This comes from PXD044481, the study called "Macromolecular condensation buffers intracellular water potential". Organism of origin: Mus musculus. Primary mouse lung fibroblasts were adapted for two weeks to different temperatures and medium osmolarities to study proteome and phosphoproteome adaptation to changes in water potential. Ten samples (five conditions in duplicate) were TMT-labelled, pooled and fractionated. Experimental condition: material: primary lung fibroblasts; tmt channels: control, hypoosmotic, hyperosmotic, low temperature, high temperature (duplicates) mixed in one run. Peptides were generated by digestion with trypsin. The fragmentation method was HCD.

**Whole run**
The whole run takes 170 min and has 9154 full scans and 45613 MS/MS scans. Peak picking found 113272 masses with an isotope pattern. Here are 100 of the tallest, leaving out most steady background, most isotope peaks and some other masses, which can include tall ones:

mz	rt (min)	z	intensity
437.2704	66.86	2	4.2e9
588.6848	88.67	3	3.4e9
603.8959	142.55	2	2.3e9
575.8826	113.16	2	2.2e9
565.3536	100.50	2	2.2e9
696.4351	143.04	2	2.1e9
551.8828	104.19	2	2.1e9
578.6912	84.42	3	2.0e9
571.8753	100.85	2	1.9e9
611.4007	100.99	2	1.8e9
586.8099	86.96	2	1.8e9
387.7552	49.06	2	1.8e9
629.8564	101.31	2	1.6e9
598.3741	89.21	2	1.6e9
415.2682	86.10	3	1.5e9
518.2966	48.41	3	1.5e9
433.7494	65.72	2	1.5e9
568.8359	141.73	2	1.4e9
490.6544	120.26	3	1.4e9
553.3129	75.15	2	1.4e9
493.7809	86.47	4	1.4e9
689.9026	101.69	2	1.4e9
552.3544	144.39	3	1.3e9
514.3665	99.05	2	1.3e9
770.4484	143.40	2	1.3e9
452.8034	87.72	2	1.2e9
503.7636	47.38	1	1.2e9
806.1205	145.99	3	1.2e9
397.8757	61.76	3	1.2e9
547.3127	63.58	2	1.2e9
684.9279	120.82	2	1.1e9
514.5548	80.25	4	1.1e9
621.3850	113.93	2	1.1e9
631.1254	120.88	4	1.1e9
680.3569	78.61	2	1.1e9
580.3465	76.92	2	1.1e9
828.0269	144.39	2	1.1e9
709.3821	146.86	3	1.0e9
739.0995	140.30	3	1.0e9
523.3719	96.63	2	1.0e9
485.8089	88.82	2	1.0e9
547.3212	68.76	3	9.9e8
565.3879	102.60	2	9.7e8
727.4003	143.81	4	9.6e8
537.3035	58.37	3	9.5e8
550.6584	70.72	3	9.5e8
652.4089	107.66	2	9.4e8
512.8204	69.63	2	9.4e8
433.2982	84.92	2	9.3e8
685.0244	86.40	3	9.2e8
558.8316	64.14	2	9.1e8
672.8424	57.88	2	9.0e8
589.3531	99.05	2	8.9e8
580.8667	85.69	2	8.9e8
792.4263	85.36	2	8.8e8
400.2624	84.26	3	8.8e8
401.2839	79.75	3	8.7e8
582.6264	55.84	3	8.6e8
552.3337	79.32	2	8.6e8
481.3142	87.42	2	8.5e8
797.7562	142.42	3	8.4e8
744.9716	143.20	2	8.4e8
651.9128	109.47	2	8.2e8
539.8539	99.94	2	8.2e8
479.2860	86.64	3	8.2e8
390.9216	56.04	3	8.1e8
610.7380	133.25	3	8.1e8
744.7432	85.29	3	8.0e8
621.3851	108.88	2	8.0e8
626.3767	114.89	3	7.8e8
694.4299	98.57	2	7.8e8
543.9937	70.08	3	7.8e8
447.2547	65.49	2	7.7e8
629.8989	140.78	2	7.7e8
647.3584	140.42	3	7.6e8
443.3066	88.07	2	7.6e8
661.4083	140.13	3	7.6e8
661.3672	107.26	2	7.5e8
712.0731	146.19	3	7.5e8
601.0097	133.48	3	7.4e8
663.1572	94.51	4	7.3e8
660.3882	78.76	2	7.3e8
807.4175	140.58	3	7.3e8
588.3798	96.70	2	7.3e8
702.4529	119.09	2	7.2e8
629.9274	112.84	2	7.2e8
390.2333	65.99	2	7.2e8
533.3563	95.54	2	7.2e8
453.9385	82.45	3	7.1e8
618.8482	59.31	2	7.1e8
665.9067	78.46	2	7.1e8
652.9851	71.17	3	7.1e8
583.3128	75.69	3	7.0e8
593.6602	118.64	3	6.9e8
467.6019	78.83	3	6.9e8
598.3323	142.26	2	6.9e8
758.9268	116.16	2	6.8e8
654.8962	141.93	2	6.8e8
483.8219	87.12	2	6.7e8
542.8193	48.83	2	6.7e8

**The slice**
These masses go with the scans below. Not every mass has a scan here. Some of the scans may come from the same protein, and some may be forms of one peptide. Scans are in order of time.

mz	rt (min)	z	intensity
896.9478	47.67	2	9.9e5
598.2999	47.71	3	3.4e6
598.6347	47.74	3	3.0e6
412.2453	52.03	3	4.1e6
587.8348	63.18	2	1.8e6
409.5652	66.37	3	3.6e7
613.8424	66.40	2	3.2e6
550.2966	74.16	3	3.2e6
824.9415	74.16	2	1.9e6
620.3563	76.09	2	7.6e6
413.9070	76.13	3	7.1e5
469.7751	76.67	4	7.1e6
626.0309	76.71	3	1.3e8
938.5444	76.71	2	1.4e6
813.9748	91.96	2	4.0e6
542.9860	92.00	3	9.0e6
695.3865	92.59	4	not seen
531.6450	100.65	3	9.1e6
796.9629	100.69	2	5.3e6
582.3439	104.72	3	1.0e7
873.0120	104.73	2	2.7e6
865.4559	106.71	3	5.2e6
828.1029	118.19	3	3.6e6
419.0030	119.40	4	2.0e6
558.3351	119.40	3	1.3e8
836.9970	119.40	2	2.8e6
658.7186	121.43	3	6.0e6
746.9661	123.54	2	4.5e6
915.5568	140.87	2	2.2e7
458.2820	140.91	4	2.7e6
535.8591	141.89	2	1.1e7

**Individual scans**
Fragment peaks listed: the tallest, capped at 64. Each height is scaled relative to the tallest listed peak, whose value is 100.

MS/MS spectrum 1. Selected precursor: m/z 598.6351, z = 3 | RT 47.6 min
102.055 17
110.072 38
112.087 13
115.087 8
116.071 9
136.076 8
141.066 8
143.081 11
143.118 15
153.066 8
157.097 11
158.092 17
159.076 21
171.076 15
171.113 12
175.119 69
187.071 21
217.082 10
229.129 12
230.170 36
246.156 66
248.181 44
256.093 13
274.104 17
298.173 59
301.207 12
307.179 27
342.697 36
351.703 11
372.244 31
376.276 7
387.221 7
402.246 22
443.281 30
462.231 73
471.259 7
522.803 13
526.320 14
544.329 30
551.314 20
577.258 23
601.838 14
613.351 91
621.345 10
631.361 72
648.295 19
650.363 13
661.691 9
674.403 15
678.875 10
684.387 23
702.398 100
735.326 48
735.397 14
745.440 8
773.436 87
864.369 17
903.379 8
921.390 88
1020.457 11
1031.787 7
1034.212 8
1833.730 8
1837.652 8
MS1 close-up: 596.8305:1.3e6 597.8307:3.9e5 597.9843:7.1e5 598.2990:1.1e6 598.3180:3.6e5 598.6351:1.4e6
Peak assignments: 702.398 [b6], 613.351 [b5-H2O], 921.390 [y9], 773.436 [b7], 462.231 [y4], 631.361 [b5], 175.119 [y1], 246.156 [y2], 735.326 [y7], 230.170 [whole tag], 372.244 [b2], 544.329 [b4], 443.281 [b3], 684.387 [b6-H2O], 577.258 [y5], 187.071 [internal GE], 159.076 [internal SA], 648.295 [y6], 102.055 [imm. E], 274.104 [internal GES], 864.369 [y8], 158.092 [y1-NH3], 674.403 [a6], 143.118 [internal AV-CO], 526.320 [b4-H2O], 256.093 [internal GES-H2O], 112.087 [imm. R-NH3], 301.207 [b1], 229.129 [y2-NH3], 171.113 [internal AV], 1020.457 [y10], 157.097 [internal VG], 143.081 [internal AA], 217.082 [internal ES], 141.066 [internal SA-H2O], 115.087 [internal AA-CO], 903.379 [y9-H2O], 745.440 [a7]
Proposed peptide: (tmt)-AAATSAAVGESADSEAR with an M+1 precursor
Confidence: 99%

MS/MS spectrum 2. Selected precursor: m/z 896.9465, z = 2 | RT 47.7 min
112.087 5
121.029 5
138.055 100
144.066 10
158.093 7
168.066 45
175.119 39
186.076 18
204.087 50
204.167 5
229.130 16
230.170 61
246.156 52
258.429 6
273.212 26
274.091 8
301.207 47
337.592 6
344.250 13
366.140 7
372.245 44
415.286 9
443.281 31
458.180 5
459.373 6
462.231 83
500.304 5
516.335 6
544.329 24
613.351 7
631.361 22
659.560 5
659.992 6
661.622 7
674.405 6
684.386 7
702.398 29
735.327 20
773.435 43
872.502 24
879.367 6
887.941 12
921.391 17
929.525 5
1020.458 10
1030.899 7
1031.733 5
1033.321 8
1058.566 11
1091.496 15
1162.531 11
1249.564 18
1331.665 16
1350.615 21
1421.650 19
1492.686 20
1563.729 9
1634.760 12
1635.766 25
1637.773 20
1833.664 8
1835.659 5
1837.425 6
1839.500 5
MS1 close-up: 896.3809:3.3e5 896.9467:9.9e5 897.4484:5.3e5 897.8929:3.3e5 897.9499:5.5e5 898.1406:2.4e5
Peak assignments: 462.231 [y4], 230.170 [whole tag], 246.156 [y2], 301.207 [b1], 372.245 [b2], 773.435 [b7], 175.119 [y1], 443.281 [b3], 702.398 [b6], 273.212 [a1], 872.502 [b8], 544.329 [b4], 631.361 [b5], 1350.615 [y14], 1492.686 [y16], 735.327 [y7], 1421.650 [y15], 1249.564 [y13], 921.391 [y9], 1331.665 [b13], 229.130 [y2-NH3], 1091.496 [y11], 344.250 [a2], 887.941 [precursor-H2O²⁺], 1058.566 [b10], 1162.531 [y12], 1020.458 [y10], 415.286 [a3], 613.351 [b5-H2O], 684.386 [b6-H2O], 158.093 [y1-NH3], 674.405 [a6], 516.335 [a4], 929.525 [b9], 112.087 [imm. R-NH3]
Proposed peptide: (tmt)-AAATSAAVGESADSEAR
Confidence: 99%

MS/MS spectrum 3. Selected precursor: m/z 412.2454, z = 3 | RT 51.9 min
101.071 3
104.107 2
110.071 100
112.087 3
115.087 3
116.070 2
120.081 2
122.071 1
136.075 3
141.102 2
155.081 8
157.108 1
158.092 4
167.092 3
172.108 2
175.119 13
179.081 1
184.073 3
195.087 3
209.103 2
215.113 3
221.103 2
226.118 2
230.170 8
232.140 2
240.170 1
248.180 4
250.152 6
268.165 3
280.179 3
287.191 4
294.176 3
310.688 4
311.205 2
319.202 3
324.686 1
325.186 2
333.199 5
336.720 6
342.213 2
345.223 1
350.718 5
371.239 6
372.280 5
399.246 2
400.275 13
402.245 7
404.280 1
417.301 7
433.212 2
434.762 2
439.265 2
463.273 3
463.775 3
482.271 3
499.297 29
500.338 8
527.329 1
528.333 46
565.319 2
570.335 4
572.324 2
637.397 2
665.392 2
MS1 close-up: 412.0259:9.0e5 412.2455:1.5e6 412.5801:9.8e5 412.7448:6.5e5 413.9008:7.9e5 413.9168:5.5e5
Peak assignments: 110.071 [imm. H], 528.333 [b3], 499.297 [y5], 400.275 [b2], 175.119 [y1], 500.338 [a3], 230.170 [whole tag], 155.081 [internal PG], 402.245 [y4], 250.152 [y5²⁺], 333.199 [b4²⁺], 372.280 [a2], 570.335 [y6], 287.191 [b1], 158.092 [y1-NH3], 268.165 [internal PGI], 112.087 [imm. R-NH3], 215.113 [y2-NH3], 101.071 [imm. Q], 482.271 [y5-NH3], 209.103 [internal HA], 665.392 [b4], 226.118 [internal APG], 232.140 [y2], 637.397 [a4], 325.186 [internal PGIG], 345.223 [y3], 157.108 [y1-H2O], 324.686 [b4-NH3²⁺]
Proposed peptide: (tmt)-GLQHAPGIGR
Confidence: 99%

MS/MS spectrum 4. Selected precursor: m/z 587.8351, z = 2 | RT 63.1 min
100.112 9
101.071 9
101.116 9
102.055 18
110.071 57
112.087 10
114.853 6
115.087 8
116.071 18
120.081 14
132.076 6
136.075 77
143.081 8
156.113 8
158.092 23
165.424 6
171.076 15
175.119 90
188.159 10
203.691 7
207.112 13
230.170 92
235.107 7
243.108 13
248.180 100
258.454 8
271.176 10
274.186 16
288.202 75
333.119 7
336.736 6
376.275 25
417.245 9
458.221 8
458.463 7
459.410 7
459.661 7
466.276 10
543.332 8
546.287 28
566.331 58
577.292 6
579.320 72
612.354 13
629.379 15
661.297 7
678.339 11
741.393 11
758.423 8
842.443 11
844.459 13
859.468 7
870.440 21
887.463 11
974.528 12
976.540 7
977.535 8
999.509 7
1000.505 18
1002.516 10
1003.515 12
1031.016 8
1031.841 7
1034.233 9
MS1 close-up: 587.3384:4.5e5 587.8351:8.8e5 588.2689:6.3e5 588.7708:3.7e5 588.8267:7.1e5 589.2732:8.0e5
Peak assignments: 230.170 [whole tag], 175.119 [y1], 288.202 [y2], 579.320 [precursor-NH3²⁺], 546.287 [y4], 158.092 [y1-NH3], 870.440 [b6-NH3], 102.055 [imm. E], 629.379 [b4], 612.354 [b4-NH3], 741.393 [b5-NH3], 887.463 [b6], 112.087 [imm. R-NH3], 271.176 [y2-NH3], 101.071 [imm. Q], 417.245 [y3], 758.423 [b5], 859.468 [a6]
Proposed peptide: (tmt)-LSQAEELR
Confidence: 55%
Not ruled out: anything else, 45%

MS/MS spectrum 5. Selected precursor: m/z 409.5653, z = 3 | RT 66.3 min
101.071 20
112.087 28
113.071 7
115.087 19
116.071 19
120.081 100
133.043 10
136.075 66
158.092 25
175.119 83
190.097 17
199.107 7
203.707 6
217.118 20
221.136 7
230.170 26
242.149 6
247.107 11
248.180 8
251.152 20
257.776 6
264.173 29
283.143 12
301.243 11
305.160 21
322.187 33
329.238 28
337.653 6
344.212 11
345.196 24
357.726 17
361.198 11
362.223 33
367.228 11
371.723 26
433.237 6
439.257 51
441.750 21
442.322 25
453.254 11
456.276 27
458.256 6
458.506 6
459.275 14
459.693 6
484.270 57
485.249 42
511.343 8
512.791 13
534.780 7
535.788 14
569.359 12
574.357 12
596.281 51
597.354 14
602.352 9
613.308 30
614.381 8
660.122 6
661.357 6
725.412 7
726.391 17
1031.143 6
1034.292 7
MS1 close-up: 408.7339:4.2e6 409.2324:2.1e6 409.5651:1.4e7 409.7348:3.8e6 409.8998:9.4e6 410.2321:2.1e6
Peak assignments: 120.081 [imm. F], 175.119 [y1], 136.075 [imm. Y], 484.270 [b2-NH3], 596.281 [y4-NH3], 485.249 [y3], 322.187 [y2], 613.308 [y4], 112.087 [imm. R-NH3], 230.170 [whole tag], 371.723 [b4²⁺], 158.092 [y1-NH3], 345.196 [b1], 305.160 [y2-NH3], 441.750 [y6²⁺], 101.071 [imm. Q], 251.152 [b2²⁺], 726.391 [y5], 597.354 [b3-NH3], 453.254 [b5²⁺], 614.381 [b3], 725.412 [b4-NH3], 433.237 [y6-NH3²⁺], 242.149 [b2-H2O²⁺]
Proposed peptide: (tmt)-DRLQYFR
Confidence: 99%

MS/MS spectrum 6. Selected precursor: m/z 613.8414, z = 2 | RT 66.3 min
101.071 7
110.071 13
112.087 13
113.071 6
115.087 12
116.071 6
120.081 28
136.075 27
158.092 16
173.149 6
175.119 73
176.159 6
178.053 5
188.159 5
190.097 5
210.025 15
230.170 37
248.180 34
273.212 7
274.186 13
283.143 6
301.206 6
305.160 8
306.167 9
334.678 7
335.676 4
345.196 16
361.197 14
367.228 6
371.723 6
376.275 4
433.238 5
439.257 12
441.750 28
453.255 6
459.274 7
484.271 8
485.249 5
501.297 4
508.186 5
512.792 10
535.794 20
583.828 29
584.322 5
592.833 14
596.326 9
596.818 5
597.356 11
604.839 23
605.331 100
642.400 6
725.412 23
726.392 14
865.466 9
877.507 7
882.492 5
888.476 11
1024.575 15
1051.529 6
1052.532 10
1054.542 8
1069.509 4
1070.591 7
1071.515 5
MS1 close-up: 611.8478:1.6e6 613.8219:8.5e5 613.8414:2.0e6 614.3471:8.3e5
Same neutral mass as scan 5, in a different charge state and at about the same time. Recurring here: that scan's b1, b4²⁺, b5²⁺, y1, y3, y5 and y6²⁺.
Peak assignments: 605.331 [precursor-NH3²⁺], 175.119 [y1], 230.170 [whole tag], 120.081 [imm. F], 441.750 [y6²⁺], 136.075 [imm. Y], 725.412 [b4-NH3], 604.839 [precursor-H2O²⁺], 158.092 [y1-NH3], 345.196 [b1], 726.392 [y5], 112.087 [imm. R-NH3], 888.476 [b5-NH3], 597.356 [b3-NH3], 865.466 [y6-NH3], 484.271 [b2-NH3], 305.160 [y2-NH3], 101.071 [imm. Q], 453.255 [b5²⁺], 371.723 [b4²⁺], 433.238 [y6-NH3²⁺], 485.249 [y3], 882.492 [y6], 501.297 [b2]
Proposed peptide: (tmt)-DRLQYFR
Confidence: 90%

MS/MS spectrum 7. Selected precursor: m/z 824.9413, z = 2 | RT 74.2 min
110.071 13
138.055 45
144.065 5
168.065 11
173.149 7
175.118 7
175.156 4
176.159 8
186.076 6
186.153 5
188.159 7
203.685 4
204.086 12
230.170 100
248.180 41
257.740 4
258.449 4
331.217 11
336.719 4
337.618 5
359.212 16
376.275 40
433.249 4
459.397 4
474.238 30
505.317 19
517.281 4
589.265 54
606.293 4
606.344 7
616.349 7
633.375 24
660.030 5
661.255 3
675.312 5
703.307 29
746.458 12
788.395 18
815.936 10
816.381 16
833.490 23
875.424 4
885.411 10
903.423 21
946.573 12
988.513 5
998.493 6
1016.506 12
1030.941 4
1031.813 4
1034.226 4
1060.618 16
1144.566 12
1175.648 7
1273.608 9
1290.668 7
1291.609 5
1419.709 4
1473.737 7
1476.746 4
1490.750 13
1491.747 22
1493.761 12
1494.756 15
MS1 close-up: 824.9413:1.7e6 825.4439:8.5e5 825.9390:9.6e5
Peak assignments: 230.170 [whole tag], 589.265 [b3], 376.275 [y1], 474.238 [b2], 703.307 [b4], 633.375 [y3], 833.490 [y5], 903.423 [b6], 505.317 [y2], 1060.618 [y7], 359.212 [b1], 1144.566 [b8], 946.573 [y6], 746.458 [y4], 1016.506 [b7], 331.217 [a1], 885.411 [b6-H2O], 815.936 [precursor-H2O²⁺], 1273.608 [b9], 1175.648 [y8], 1290.668 [y9], 616.349 [y3-NH3], 998.493 [b7-H2O], 988.513 [a7], 675.312 [a4], 875.424 [a6]
Proposed peptide: (tmt)-EDN(deam)NLSLQEK(tmt)
Confidence: 99%

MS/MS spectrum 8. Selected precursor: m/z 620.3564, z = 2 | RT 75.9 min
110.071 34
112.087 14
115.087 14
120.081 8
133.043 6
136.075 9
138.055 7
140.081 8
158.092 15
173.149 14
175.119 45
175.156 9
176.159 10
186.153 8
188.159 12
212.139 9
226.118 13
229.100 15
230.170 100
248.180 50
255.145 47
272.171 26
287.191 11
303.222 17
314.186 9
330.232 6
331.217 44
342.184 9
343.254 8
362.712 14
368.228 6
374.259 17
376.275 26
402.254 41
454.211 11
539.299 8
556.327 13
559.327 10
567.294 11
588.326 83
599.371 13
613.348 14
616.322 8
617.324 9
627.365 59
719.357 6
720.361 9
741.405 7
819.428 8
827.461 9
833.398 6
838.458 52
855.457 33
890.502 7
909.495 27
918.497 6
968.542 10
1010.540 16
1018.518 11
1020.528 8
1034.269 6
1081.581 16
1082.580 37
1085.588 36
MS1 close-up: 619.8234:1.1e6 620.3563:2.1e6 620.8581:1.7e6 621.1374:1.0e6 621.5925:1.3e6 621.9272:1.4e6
Peak assignments: 230.170 [whole tag], 627.365 [b5], 838.458 [y8], 255.145 [y2-NH3], 175.119 [y1], 331.217 [b1], 402.254 [b2], 855.457 [b7], 909.495 [y9], 272.171 [y2], 374.259 [a2], 303.222 [a1], 158.092 [y1-NH3], 112.087 [imm. R-NH3], 613.348 [y5], 226.118 [internal APG], 556.327 [b4], 599.371 [a5], 567.294 [internal PGAPML], 454.211 [internal PGAPM], 968.542 [b8], 342.184 [internal PML], 827.461 [a7], 741.405 [y7], 368.228 [y3-NH3]
Proposed peptide: (tmt)-TAPGAPMLPR
Confidence: 99%

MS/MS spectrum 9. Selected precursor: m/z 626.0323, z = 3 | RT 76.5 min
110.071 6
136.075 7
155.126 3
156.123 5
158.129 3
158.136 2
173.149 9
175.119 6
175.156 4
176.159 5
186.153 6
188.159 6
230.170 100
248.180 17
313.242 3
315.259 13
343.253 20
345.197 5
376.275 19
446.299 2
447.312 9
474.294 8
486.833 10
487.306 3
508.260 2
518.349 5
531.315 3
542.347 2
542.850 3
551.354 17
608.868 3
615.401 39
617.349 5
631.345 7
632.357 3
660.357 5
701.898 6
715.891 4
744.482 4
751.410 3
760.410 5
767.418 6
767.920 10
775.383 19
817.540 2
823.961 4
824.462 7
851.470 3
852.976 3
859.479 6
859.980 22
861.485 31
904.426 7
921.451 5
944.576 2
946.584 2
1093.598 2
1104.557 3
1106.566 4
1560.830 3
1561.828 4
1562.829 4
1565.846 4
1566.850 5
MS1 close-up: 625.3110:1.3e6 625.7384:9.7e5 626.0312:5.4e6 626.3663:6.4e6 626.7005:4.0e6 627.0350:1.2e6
Peak assignments: 230.170 [whole tag], 615.401 [y4], 343.253 [b1], 376.275 [y1], 775.383 [b5], 551.354 [y6²⁺], 315.259 [a1], 486.833 [y5²⁺], 767.920 [y10²⁺+i], 447.312 [y2], 474.294 [b2], 631.345 [b7²⁺], 904.426 [b6], 701.898 [y9²⁺], 767.418 [y10²⁺], 518.349 [y3], 660.357 [b4], 608.868 [y7²⁺], 542.850 [y6-H2O²⁺+i], 531.315 [b3], 542.347 [y6-H2O²⁺], 446.299 [a2]
Proposed peptide: (tmt)-LMGEDEK(tmt)PAAK(tmt)
Confidence: 99%

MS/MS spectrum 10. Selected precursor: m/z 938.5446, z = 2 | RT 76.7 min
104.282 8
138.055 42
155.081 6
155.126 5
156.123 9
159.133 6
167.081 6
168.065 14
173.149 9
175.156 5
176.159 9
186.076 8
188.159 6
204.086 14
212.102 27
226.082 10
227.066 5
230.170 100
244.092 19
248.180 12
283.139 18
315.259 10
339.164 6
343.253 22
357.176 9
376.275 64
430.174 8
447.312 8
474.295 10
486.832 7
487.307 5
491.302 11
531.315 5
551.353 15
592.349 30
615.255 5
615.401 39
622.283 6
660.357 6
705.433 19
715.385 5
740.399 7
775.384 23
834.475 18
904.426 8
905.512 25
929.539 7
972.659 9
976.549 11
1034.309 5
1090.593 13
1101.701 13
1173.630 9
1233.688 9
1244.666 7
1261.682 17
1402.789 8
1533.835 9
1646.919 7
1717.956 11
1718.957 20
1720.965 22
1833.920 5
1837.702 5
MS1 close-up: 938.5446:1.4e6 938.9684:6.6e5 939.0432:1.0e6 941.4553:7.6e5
Same neutral mass as scan 9, at another charge and at about the same time. Shared peaks include that scan's b4, b5, b6, y1, y2, y4, y5²⁺ and y6²⁺.
Peak assignments: 230.170 [whole tag], 376.275 [y1], 615.401 [y4], 775.384 [b5], 343.253 [b1], 1261.682 [b7], 551.353 [y6²⁺], 1101.701 [y6], 315.259 [a1], 474.295 [b2], 1533.835 [y10], 972.659 [y5], 1233.688 [a7], 904.426 [b6], 447.312 [y2], 1402.789 [y9], 929.539 [precursor-H2O²⁺], 486.832 [y5²⁺], 1244.666 [b7-NH3], 660.357 [b4], 531.315 [b3], 715.385 [b9²⁺]
Proposed peptide: (tmt)-LMGEDEK(tmt)PAAK(tmt)
Confidence: 99%

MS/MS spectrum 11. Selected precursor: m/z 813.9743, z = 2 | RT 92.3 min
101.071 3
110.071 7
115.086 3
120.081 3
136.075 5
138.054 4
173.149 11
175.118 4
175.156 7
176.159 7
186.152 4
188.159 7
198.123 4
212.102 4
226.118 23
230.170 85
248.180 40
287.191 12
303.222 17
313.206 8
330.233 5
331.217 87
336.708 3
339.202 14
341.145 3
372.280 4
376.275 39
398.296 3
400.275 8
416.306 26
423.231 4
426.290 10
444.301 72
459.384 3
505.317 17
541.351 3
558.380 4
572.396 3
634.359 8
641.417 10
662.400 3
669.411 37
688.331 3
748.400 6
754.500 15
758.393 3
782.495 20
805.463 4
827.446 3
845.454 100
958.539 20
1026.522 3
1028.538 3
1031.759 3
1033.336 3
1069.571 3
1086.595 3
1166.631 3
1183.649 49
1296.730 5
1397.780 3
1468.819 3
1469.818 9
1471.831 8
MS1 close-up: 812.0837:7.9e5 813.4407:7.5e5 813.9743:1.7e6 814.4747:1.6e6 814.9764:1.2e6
Peak assignments: 845.454 [y5], 331.217 [b1], 230.170 [whole tag], 444.301 [b2], 1183.649 [y8], 376.275 [y1], 669.411 [b4], 416.306 [a2], 226.118 [internal PQ], 782.495 [b5], 958.539 [y6], 505.317 [y2], 303.222 [a1], 754.500 [a5], 339.202 [internal LPQ], 641.417 [a4], 426.290 [b2-H2O], 634.359 [y3], 748.400 [y4], 1296.730 [y9], 423.231 [y5²⁺], 212.102 [internal PN], 805.463 [precursor-NH3²⁺], 198.123 [internal PQ-CO], 101.071 [imm. Q], 341.145 [internal PNE], 827.446 [y5-H2O], 1086.595 [y7], 1069.571 [y7-NH3], 541.351 [b3], 1166.631 [y8-NH3]
Proposed peptide: (tmt)-TLPQLPNEEK(tmt)
Confidence: 99%

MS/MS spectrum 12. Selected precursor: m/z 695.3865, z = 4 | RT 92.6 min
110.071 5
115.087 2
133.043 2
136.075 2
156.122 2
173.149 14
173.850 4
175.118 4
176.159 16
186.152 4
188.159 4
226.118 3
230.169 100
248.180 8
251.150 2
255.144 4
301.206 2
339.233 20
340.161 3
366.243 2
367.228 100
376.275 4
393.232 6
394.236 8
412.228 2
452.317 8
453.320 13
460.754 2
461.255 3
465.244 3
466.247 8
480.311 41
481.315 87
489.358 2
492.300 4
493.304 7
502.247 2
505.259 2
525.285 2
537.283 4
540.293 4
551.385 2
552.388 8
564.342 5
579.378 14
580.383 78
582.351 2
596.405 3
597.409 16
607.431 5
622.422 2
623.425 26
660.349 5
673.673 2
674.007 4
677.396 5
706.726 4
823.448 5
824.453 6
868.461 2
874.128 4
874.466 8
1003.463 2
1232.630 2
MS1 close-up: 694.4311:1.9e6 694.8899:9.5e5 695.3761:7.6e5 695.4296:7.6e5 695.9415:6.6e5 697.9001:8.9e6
Peak assignments: no ion series assigned
Proposed peptide: no peptide assigned

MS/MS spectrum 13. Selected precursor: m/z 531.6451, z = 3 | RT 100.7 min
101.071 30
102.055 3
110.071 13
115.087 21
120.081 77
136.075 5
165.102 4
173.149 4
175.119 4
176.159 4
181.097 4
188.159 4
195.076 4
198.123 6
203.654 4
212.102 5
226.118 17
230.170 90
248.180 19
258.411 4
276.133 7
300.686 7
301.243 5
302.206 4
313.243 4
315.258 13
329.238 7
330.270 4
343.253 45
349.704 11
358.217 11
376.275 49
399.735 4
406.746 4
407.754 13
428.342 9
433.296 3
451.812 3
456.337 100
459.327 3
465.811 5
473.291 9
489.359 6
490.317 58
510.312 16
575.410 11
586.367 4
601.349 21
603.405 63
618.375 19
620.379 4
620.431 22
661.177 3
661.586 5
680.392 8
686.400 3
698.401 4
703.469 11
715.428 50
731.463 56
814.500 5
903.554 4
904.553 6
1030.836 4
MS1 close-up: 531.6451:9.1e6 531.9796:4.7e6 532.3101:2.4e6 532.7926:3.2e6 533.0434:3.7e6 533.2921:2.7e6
Peak assignments: 456.337 [b2], 230.170 [whole tag], 120.081 [imm. F], 603.405 [b3], 490.317 [y2], 731.463 [b4], 715.428 [y4], 376.275 [y1], 343.253 [b1], 101.071 [imm. Q], 601.349 [y3-NH3], 618.375 [y3], 226.118 [internal PQ], 510.312 [precursor-CH4SO³⁺], 315.258 [a1], 349.704 [y4-NH3²⁺], 575.410 [a3], 358.217 [y4²⁺], 703.469 [a4], 473.291 [y2-NH3], 428.342 [a2], 276.133 [internal FQ], 198.123 [internal PQ-CO], 814.500 [b5-CH4SO], 698.401 [y4-NH3]
Proposed peptide: (tmt)-LIFQM(ox)PQNK(tmt)
Confidence: 99%

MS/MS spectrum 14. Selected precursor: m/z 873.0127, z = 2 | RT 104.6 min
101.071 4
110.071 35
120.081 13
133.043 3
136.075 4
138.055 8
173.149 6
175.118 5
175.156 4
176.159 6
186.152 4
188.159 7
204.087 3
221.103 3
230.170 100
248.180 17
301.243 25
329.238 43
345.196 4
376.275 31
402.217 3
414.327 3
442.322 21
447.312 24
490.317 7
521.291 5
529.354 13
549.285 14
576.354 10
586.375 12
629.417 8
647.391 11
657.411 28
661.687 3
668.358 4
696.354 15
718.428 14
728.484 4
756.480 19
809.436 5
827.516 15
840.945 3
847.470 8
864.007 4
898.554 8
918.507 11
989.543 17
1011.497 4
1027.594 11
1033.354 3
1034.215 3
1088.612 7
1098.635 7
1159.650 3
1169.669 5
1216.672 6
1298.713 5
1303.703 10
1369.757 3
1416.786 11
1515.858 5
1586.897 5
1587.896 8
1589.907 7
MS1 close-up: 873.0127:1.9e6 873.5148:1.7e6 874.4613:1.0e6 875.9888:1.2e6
Peak assignments: 230.170 [whole tag], 329.238 [b1], 376.275 [y1], 657.411 [b5], 301.243 [a1], 447.312 [y2], 442.322 [b2], 756.480 [b6], 989.543 [y8], 827.516 [b7], 718.428 [y5], 529.354 [b3], 586.375 [b4], 918.507 [y7], 647.391 [y4], 1027.594 [b9], 1416.786 [y13], 1303.703 [y12], 576.354 [y3], 898.554 [b8], 629.417 [a5], 847.470 [y6], 1098.635 [b10], 1088.612 [y9], 1216.672 [y11], 1169.669 [b11], 1298.713 [b12], 728.484 [a6], 864.007 [precursor-H2O²⁺], 414.327 [a2], 1159.650 [y10], 1369.757 [b13]
Proposed peptide: (tmt)-VLSGAVAAEAAEAK(tmt)
Confidence: 99%

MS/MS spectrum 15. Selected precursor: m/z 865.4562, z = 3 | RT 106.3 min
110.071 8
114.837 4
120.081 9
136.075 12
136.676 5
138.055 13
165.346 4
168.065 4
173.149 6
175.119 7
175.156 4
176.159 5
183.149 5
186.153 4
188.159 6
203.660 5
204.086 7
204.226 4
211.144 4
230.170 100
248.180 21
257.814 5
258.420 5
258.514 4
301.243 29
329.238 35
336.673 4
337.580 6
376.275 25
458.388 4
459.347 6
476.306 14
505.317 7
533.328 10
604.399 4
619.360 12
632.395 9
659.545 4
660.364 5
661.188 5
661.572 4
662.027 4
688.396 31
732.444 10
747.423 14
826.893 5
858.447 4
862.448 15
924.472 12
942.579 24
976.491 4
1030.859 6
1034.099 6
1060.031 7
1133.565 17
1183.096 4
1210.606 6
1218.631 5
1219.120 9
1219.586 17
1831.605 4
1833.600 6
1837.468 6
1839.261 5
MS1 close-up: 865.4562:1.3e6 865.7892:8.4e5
Peak assignments: 230.170 [whole tag], 329.238 [b1], 688.396 [y9²⁺], 301.243 [a1], 376.275 [y1], 942.579 [y6], 1219.586 [b9], 1133.565 [y17²⁺], 862.448 [b6], 747.423 [b5], 476.306 [b2], 136.075 [imm. Y], 619.360 [y3], 924.472 [y13²⁺], 732.444 [y4], 533.328 [b3], 632.395 [b4], 120.081 [imm. F], 1060.031 [y16²⁺], 505.317 [y2], 183.149 [internal PI-CO], 826.893 [b12²⁺], 211.144 [internal PI], 604.399 [a4], 976.491 [b7], 858.447 [y12-NH3²⁺]
Proposed peptide: (tmt)-VFGVDDNQDYNRPIINEK(tmt)
Confidence: 99%

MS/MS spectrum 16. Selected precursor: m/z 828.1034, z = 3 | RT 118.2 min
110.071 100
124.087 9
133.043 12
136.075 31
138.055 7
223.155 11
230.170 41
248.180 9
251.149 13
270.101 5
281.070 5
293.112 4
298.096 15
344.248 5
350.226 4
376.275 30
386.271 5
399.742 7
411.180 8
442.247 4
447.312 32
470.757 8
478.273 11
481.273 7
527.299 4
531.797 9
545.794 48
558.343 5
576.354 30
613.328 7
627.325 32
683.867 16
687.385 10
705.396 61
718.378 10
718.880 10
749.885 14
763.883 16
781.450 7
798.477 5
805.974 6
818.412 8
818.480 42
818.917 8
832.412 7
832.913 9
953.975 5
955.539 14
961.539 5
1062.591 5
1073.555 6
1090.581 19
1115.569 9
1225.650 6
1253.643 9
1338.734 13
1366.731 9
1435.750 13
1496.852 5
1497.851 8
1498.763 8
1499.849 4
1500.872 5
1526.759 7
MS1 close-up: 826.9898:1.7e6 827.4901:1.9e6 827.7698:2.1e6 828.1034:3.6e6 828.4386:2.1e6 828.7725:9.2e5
Peak assignments: 110.071 [imm. H], 705.396 [y4], 545.794 [b7²⁺], 818.480 [y5], 230.170 [whole tag], 447.312 [y2], 627.325 [b8²⁺], 136.075 [imm. Y], 376.275 [y1], 576.354 [y3], 1090.581 [b7], 763.883 [b10²⁺], 683.867 [b9²⁺], 298.096 [internal C(cam)H], 955.539 [y6], 251.149 [internal HL], 1338.734 [a9], 133.043 [imm. C(cam)], 223.155 [internal HL-CO], 478.273 [y6²⁺], 687.385 [y4-H2O], 1253.643 [b8], 1366.731 [b9], 1115.569 [y7], 832.913 [b11²⁺+i], 1498.763 [a10], 411.180 [internal LC(cam)H], 481.273 [b6²⁺], 832.412 [b11²⁺], 1526.759 [b10], 399.742 [b5²⁺], 781.450 [b5-NH3], 1225.650 [a8], 1073.555 [b7-NH3], 1062.591 [a7], 270.101 [internal C(cam)H-CO], 798.477 [b5], 386.271 [b1], 961.539 [b6], 558.343 [y3-H2O], 293.112 [internal YE]
Proposed peptide: (tmt)-RQNVAYEYLC(cam)HLEEAK(tmt) with an M+1 precursor
Confidence: 99%

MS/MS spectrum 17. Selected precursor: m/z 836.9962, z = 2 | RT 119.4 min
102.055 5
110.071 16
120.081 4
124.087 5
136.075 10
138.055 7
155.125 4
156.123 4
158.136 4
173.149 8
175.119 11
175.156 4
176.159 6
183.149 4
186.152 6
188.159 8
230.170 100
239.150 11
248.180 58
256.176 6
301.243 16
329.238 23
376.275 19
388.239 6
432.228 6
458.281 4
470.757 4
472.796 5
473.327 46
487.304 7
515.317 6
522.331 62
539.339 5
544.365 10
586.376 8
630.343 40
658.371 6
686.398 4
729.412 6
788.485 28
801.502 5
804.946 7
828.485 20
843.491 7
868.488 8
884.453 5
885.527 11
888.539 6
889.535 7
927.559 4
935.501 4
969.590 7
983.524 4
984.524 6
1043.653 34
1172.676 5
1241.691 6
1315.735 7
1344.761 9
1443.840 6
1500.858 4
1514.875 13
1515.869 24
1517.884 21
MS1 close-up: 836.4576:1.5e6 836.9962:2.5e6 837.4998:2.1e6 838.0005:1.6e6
Peak assignments: 230.170 [whole tag], 522.331 [y7²⁺], 473.327 [y2], 630.343 [b3], 1043.653 [y7], 788.485 [y5], 329.238 [b1], 828.485 [precursor-NH3²⁺], 376.275 [y1], 301.243 [a1], 544.365 [y3], 1344.761 [y9], 868.488 [b5-NH3], 256.176 [internal VR], 729.412 [b4], 515.317 [b2], 472.796 [y6²⁺], 120.081 [imm. F], 927.559 [y6-NH3]
Proposed peptide: (tmt)-VWDVRPFAPK(tmt)
Confidence: 99%

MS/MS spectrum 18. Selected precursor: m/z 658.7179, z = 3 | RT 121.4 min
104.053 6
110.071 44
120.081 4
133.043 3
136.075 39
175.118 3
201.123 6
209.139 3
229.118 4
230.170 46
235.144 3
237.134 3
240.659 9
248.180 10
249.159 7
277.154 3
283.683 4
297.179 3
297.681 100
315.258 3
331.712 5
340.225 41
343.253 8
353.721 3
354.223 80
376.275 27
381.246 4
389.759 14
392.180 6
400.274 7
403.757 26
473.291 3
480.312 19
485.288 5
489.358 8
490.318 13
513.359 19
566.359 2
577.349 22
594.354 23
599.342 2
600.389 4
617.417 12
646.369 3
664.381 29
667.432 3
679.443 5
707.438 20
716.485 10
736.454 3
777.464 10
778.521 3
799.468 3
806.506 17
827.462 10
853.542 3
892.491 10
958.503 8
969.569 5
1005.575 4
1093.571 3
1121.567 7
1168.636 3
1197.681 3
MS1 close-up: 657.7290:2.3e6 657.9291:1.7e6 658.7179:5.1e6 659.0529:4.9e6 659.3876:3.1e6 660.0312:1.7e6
Peak assignments: 297.681 [b3²⁺], 354.223 [b4²⁺], 230.170 [whole tag], 110.071 [imm. H], 136.075 [imm. Y], 664.381 [y4], 376.275 [y1], 403.757 [b5²⁺], 594.354 [b3], 577.349 [y3], 707.438 [b4], 480.312 [b2], 806.506 [b5], 490.318 [y2], 777.464 [y5], 892.491 [y6], 240.659 [b2²⁺], 343.253 [b1], 249.159 [internal YL-CO], 201.123 [internal LS], 392.180 [internal YLD], 679.443 [a4], 969.569 [b6], 485.288 [b6²⁺], 1005.575 [y7], 229.118 [internal LD], 277.154 [internal YL], 315.258 [a1], 1168.636 [y8], 1197.681 [b8], 473.291 [y2-NH3], 646.369 [y4-H2O], 599.342 [b8²⁺], 566.359 [a3]
Proposed peptide: (tmt)-LHNLVYLDLSSNK(tmt)
Confidence: 99%
Looks chimeric with: (tmt)-GLLPGC(cam)MYHVQLK(tmt) (3+, m/z 658.71): 400.274 [b2], 489.358 [y2], 513.359 [b3], 617.417 [y3], 667.432 [b5], 716.485 [y4], 827.462 [b6], 853.542 [y5], 958.503 [b7], 1121.567 [b8]

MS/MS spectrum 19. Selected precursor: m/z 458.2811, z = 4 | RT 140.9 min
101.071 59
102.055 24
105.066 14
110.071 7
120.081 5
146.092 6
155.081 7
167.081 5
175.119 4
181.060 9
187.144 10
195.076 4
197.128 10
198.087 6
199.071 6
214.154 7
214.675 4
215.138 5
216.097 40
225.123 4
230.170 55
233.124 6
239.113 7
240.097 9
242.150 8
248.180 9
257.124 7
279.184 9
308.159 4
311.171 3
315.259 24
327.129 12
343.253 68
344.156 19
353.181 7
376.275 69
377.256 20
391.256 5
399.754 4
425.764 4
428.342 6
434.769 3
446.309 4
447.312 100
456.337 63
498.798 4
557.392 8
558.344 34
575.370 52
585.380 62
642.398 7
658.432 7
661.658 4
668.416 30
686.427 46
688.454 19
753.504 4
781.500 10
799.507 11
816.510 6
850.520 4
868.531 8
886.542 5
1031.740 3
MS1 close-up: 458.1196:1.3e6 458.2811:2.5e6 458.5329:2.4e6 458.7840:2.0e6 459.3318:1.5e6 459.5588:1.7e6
Peak assignments: 447.312 [y2], 376.275 [y1], 343.253 [b1], 456.337 [b2], 585.380 [b3], 101.071 [imm. Q], 230.170 [whole tag], 575.370 [y3], 686.427 [b4], 216.097 [internal SQ], 558.344 [y3-NH3], 668.416 [b4-H2O], 102.055 [imm. E], 315.259 [a1], 344.156 [internal SQQ], 688.454 [y4], 799.507 [b5], 197.128 [internal TL-H2O], 187.144 [internal TL-CO], 781.500 [b5-H2O], 242.150 [internal QL], 868.531 [b6-H2O], 257.124 [internal QQ], 658.432 [a4], 214.154 [internal QL-CO], 428.342 [a2], 816.510 [y5], 198.087 [internal SQ-H2O], 215.138 [internal TL], 886.542 [b6]
Proposed peptide: (tmt)-IIETLSQQLQAK(tmt)
Confidence: 99%

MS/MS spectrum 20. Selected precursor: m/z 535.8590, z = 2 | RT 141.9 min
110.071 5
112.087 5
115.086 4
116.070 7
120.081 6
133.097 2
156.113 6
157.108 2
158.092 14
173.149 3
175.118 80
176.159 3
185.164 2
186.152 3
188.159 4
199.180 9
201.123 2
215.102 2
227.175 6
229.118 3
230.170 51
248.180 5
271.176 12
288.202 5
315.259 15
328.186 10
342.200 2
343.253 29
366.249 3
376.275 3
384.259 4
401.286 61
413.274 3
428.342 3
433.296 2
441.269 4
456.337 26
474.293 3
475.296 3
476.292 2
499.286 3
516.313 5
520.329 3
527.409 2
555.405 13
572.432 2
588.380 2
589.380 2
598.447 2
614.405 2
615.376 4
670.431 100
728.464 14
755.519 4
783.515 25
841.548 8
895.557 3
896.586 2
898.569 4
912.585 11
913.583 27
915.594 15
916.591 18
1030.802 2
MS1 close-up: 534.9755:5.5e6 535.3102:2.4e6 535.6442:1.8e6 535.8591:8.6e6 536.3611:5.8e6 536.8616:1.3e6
Peak assignments: 670.431 [b4], 175.118 [y1], 401.286 [y3], 230.170 [whole tag], 343.253 [b1], 456.337 [b2], 783.515 [b5], 315.259 [a1], 728.464 [y6], 158.092 [y1-NH3], 555.405 [b3], 271.176 [y2-NH3], 328.186 [internal LVD], 199.180 [internal LI-CO], 227.175 [internal LI], 288.202 [y2], 112.087 [imm. R-NH3], 516.313 [y4], 615.376 [y5], 755.519 [a5], 384.259 [y3-NH3], 441.269 [internal LVDL], 499.286 [y4-NH3], 229.118 [internal DL], 428.342 [a2], 157.108 [y1-H2O], 201.123 [internal DL-CO], 215.102 [internal VD], 342.200 [internal DLI], 527.409 [a3]
Proposed peptide: (tmt)-LLVDLIR
Confidence: 25%
Not ruled out: (tmt)-ILVDLLR, 25%; (tmt)-LLVDLLR, 25%; (tmt)-LIVDLLR, 25%

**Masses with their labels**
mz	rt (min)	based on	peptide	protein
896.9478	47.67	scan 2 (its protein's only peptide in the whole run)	(tmt)-AAATSAAVGESADSEAR	Pank2 (rests on one peptide)
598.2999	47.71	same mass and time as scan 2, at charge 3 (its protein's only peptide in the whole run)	(tmt)-AAATSAAVGESADSEAR	Pank2 (rests on one peptide)
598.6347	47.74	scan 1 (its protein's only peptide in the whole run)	(tmt)-AAATSAAVGESADSEAR with an M+1 precursor	Pank2 (rests on one peptide)
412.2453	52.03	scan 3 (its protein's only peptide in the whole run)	(tmt)-GLQHAPGIGR	Foxred1 (rests on one peptide)
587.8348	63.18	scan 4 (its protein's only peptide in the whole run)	(tmt)-LSQAEELR (uncertain)	Klhl33, if the peptide is right (rests on one peptide)
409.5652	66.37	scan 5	(tmt)-DRLQYFR	Iqgap1
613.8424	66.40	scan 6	(tmt)-DRLQYFR	Iqgap1
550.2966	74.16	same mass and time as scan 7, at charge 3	(tmt)-EDN(deam)NLSLQEK(tmt)	Iqgap1
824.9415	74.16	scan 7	(tmt)-EDN(deam)NLSLQEK(tmt)	Iqgap1
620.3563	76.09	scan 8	(tmt)-TAPGAPMLPR	Sart3
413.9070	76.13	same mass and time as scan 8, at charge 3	(tmt)-TAPGAPMLPR	Sart3
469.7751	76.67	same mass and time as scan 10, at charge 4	(tmt)-LMGEDEK(tmt)PAAK(tmt)	Pfdn2
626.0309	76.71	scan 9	(tmt)-LMGEDEK(tmt)PAAK(tmt)	Pfdn2
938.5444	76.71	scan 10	(tmt)-LMGEDEK(tmt)PAAK(tmt)	Pfdn2
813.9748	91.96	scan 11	(tmt)-TLPQLPNEEK(tmt)	Cep170
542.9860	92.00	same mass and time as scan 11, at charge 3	(tmt)-TLPQLPNEEK(tmt)	Cep170
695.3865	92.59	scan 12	no label	-
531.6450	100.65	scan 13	(tmt)-LIFQM(ox)PQNK(tmt)	Iqgap1 (or a close relative)
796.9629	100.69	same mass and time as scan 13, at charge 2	(tmt)-LIFQM(ox)PQNK(tmt)	Iqgap1 (or a close relative)
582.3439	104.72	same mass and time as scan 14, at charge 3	(tmt)-VLSGAVAAEAAEAK(tmt)	Sart3
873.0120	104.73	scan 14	(tmt)-VLSGAVAAEAAEAK(tmt)	Sart3
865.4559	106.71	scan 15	(tmt)-VFGVDDNQDYNRPIINEK(tmt)	Cep170
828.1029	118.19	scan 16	(tmt)-RQNVAYEYLC(cam)HLEEAK(tmt) with an M+1 precursor	Iqgap1
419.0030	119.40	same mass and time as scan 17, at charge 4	(tmt)-VWDVRPFAPK(tmt)	Snrnp40
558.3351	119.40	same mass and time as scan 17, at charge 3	(tmt)-VWDVRPFAPK(tmt)	Snrnp40
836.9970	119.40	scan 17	(tmt)-VWDVRPFAPK(tmt)	Snrnp40
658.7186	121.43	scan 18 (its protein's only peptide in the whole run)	(tmt)-LHNLVYLDLSSNK(tmt)	Cnot6l (rests on one peptide)
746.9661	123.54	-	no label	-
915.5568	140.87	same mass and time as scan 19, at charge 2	(tmt)-IIETLSQQLQAK(tmt)	Pfdn2
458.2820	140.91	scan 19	(tmt)-IIETLSQQLQAK(tmt)	Pfdn2
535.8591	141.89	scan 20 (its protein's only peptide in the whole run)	(tmt)-LLVDLIR (I or L uncertain)	Kpna7 (or a close relative) (rests on one peptide)

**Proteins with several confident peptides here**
- Scans 5, 6, 7, 13 and 16: 4 peptides of Ras GTPase-activating-like protein IQGAP1 (Iqgap1, Q9JKF1). These scans cover residues 36-51, 827-833, 989-997 and 1446-1455 of its 1657 residues. 1 of the peptides could also come from a close relative.
- Scans 8 and 14: 2 peptides of Spliceosome associated factor 3, U4/U6 recycling protein (Sart3, Q9JLI8). These scans cover residues 38-51 and 891-900 of its 962 residues.
- Scans 9, 10 and 19: 2 peptides of Prefoldin subunit 2 (Pfdn2, O70591). These scans cover residues 100-111 and 126-136 of its 154 residues.
- Scans 11 and 15: 2 peptides of Centrosomal protein of 170 kDa (Cep170, Q6A065). These scans cover residues 520-537 and 639-648 of its 1588 residues.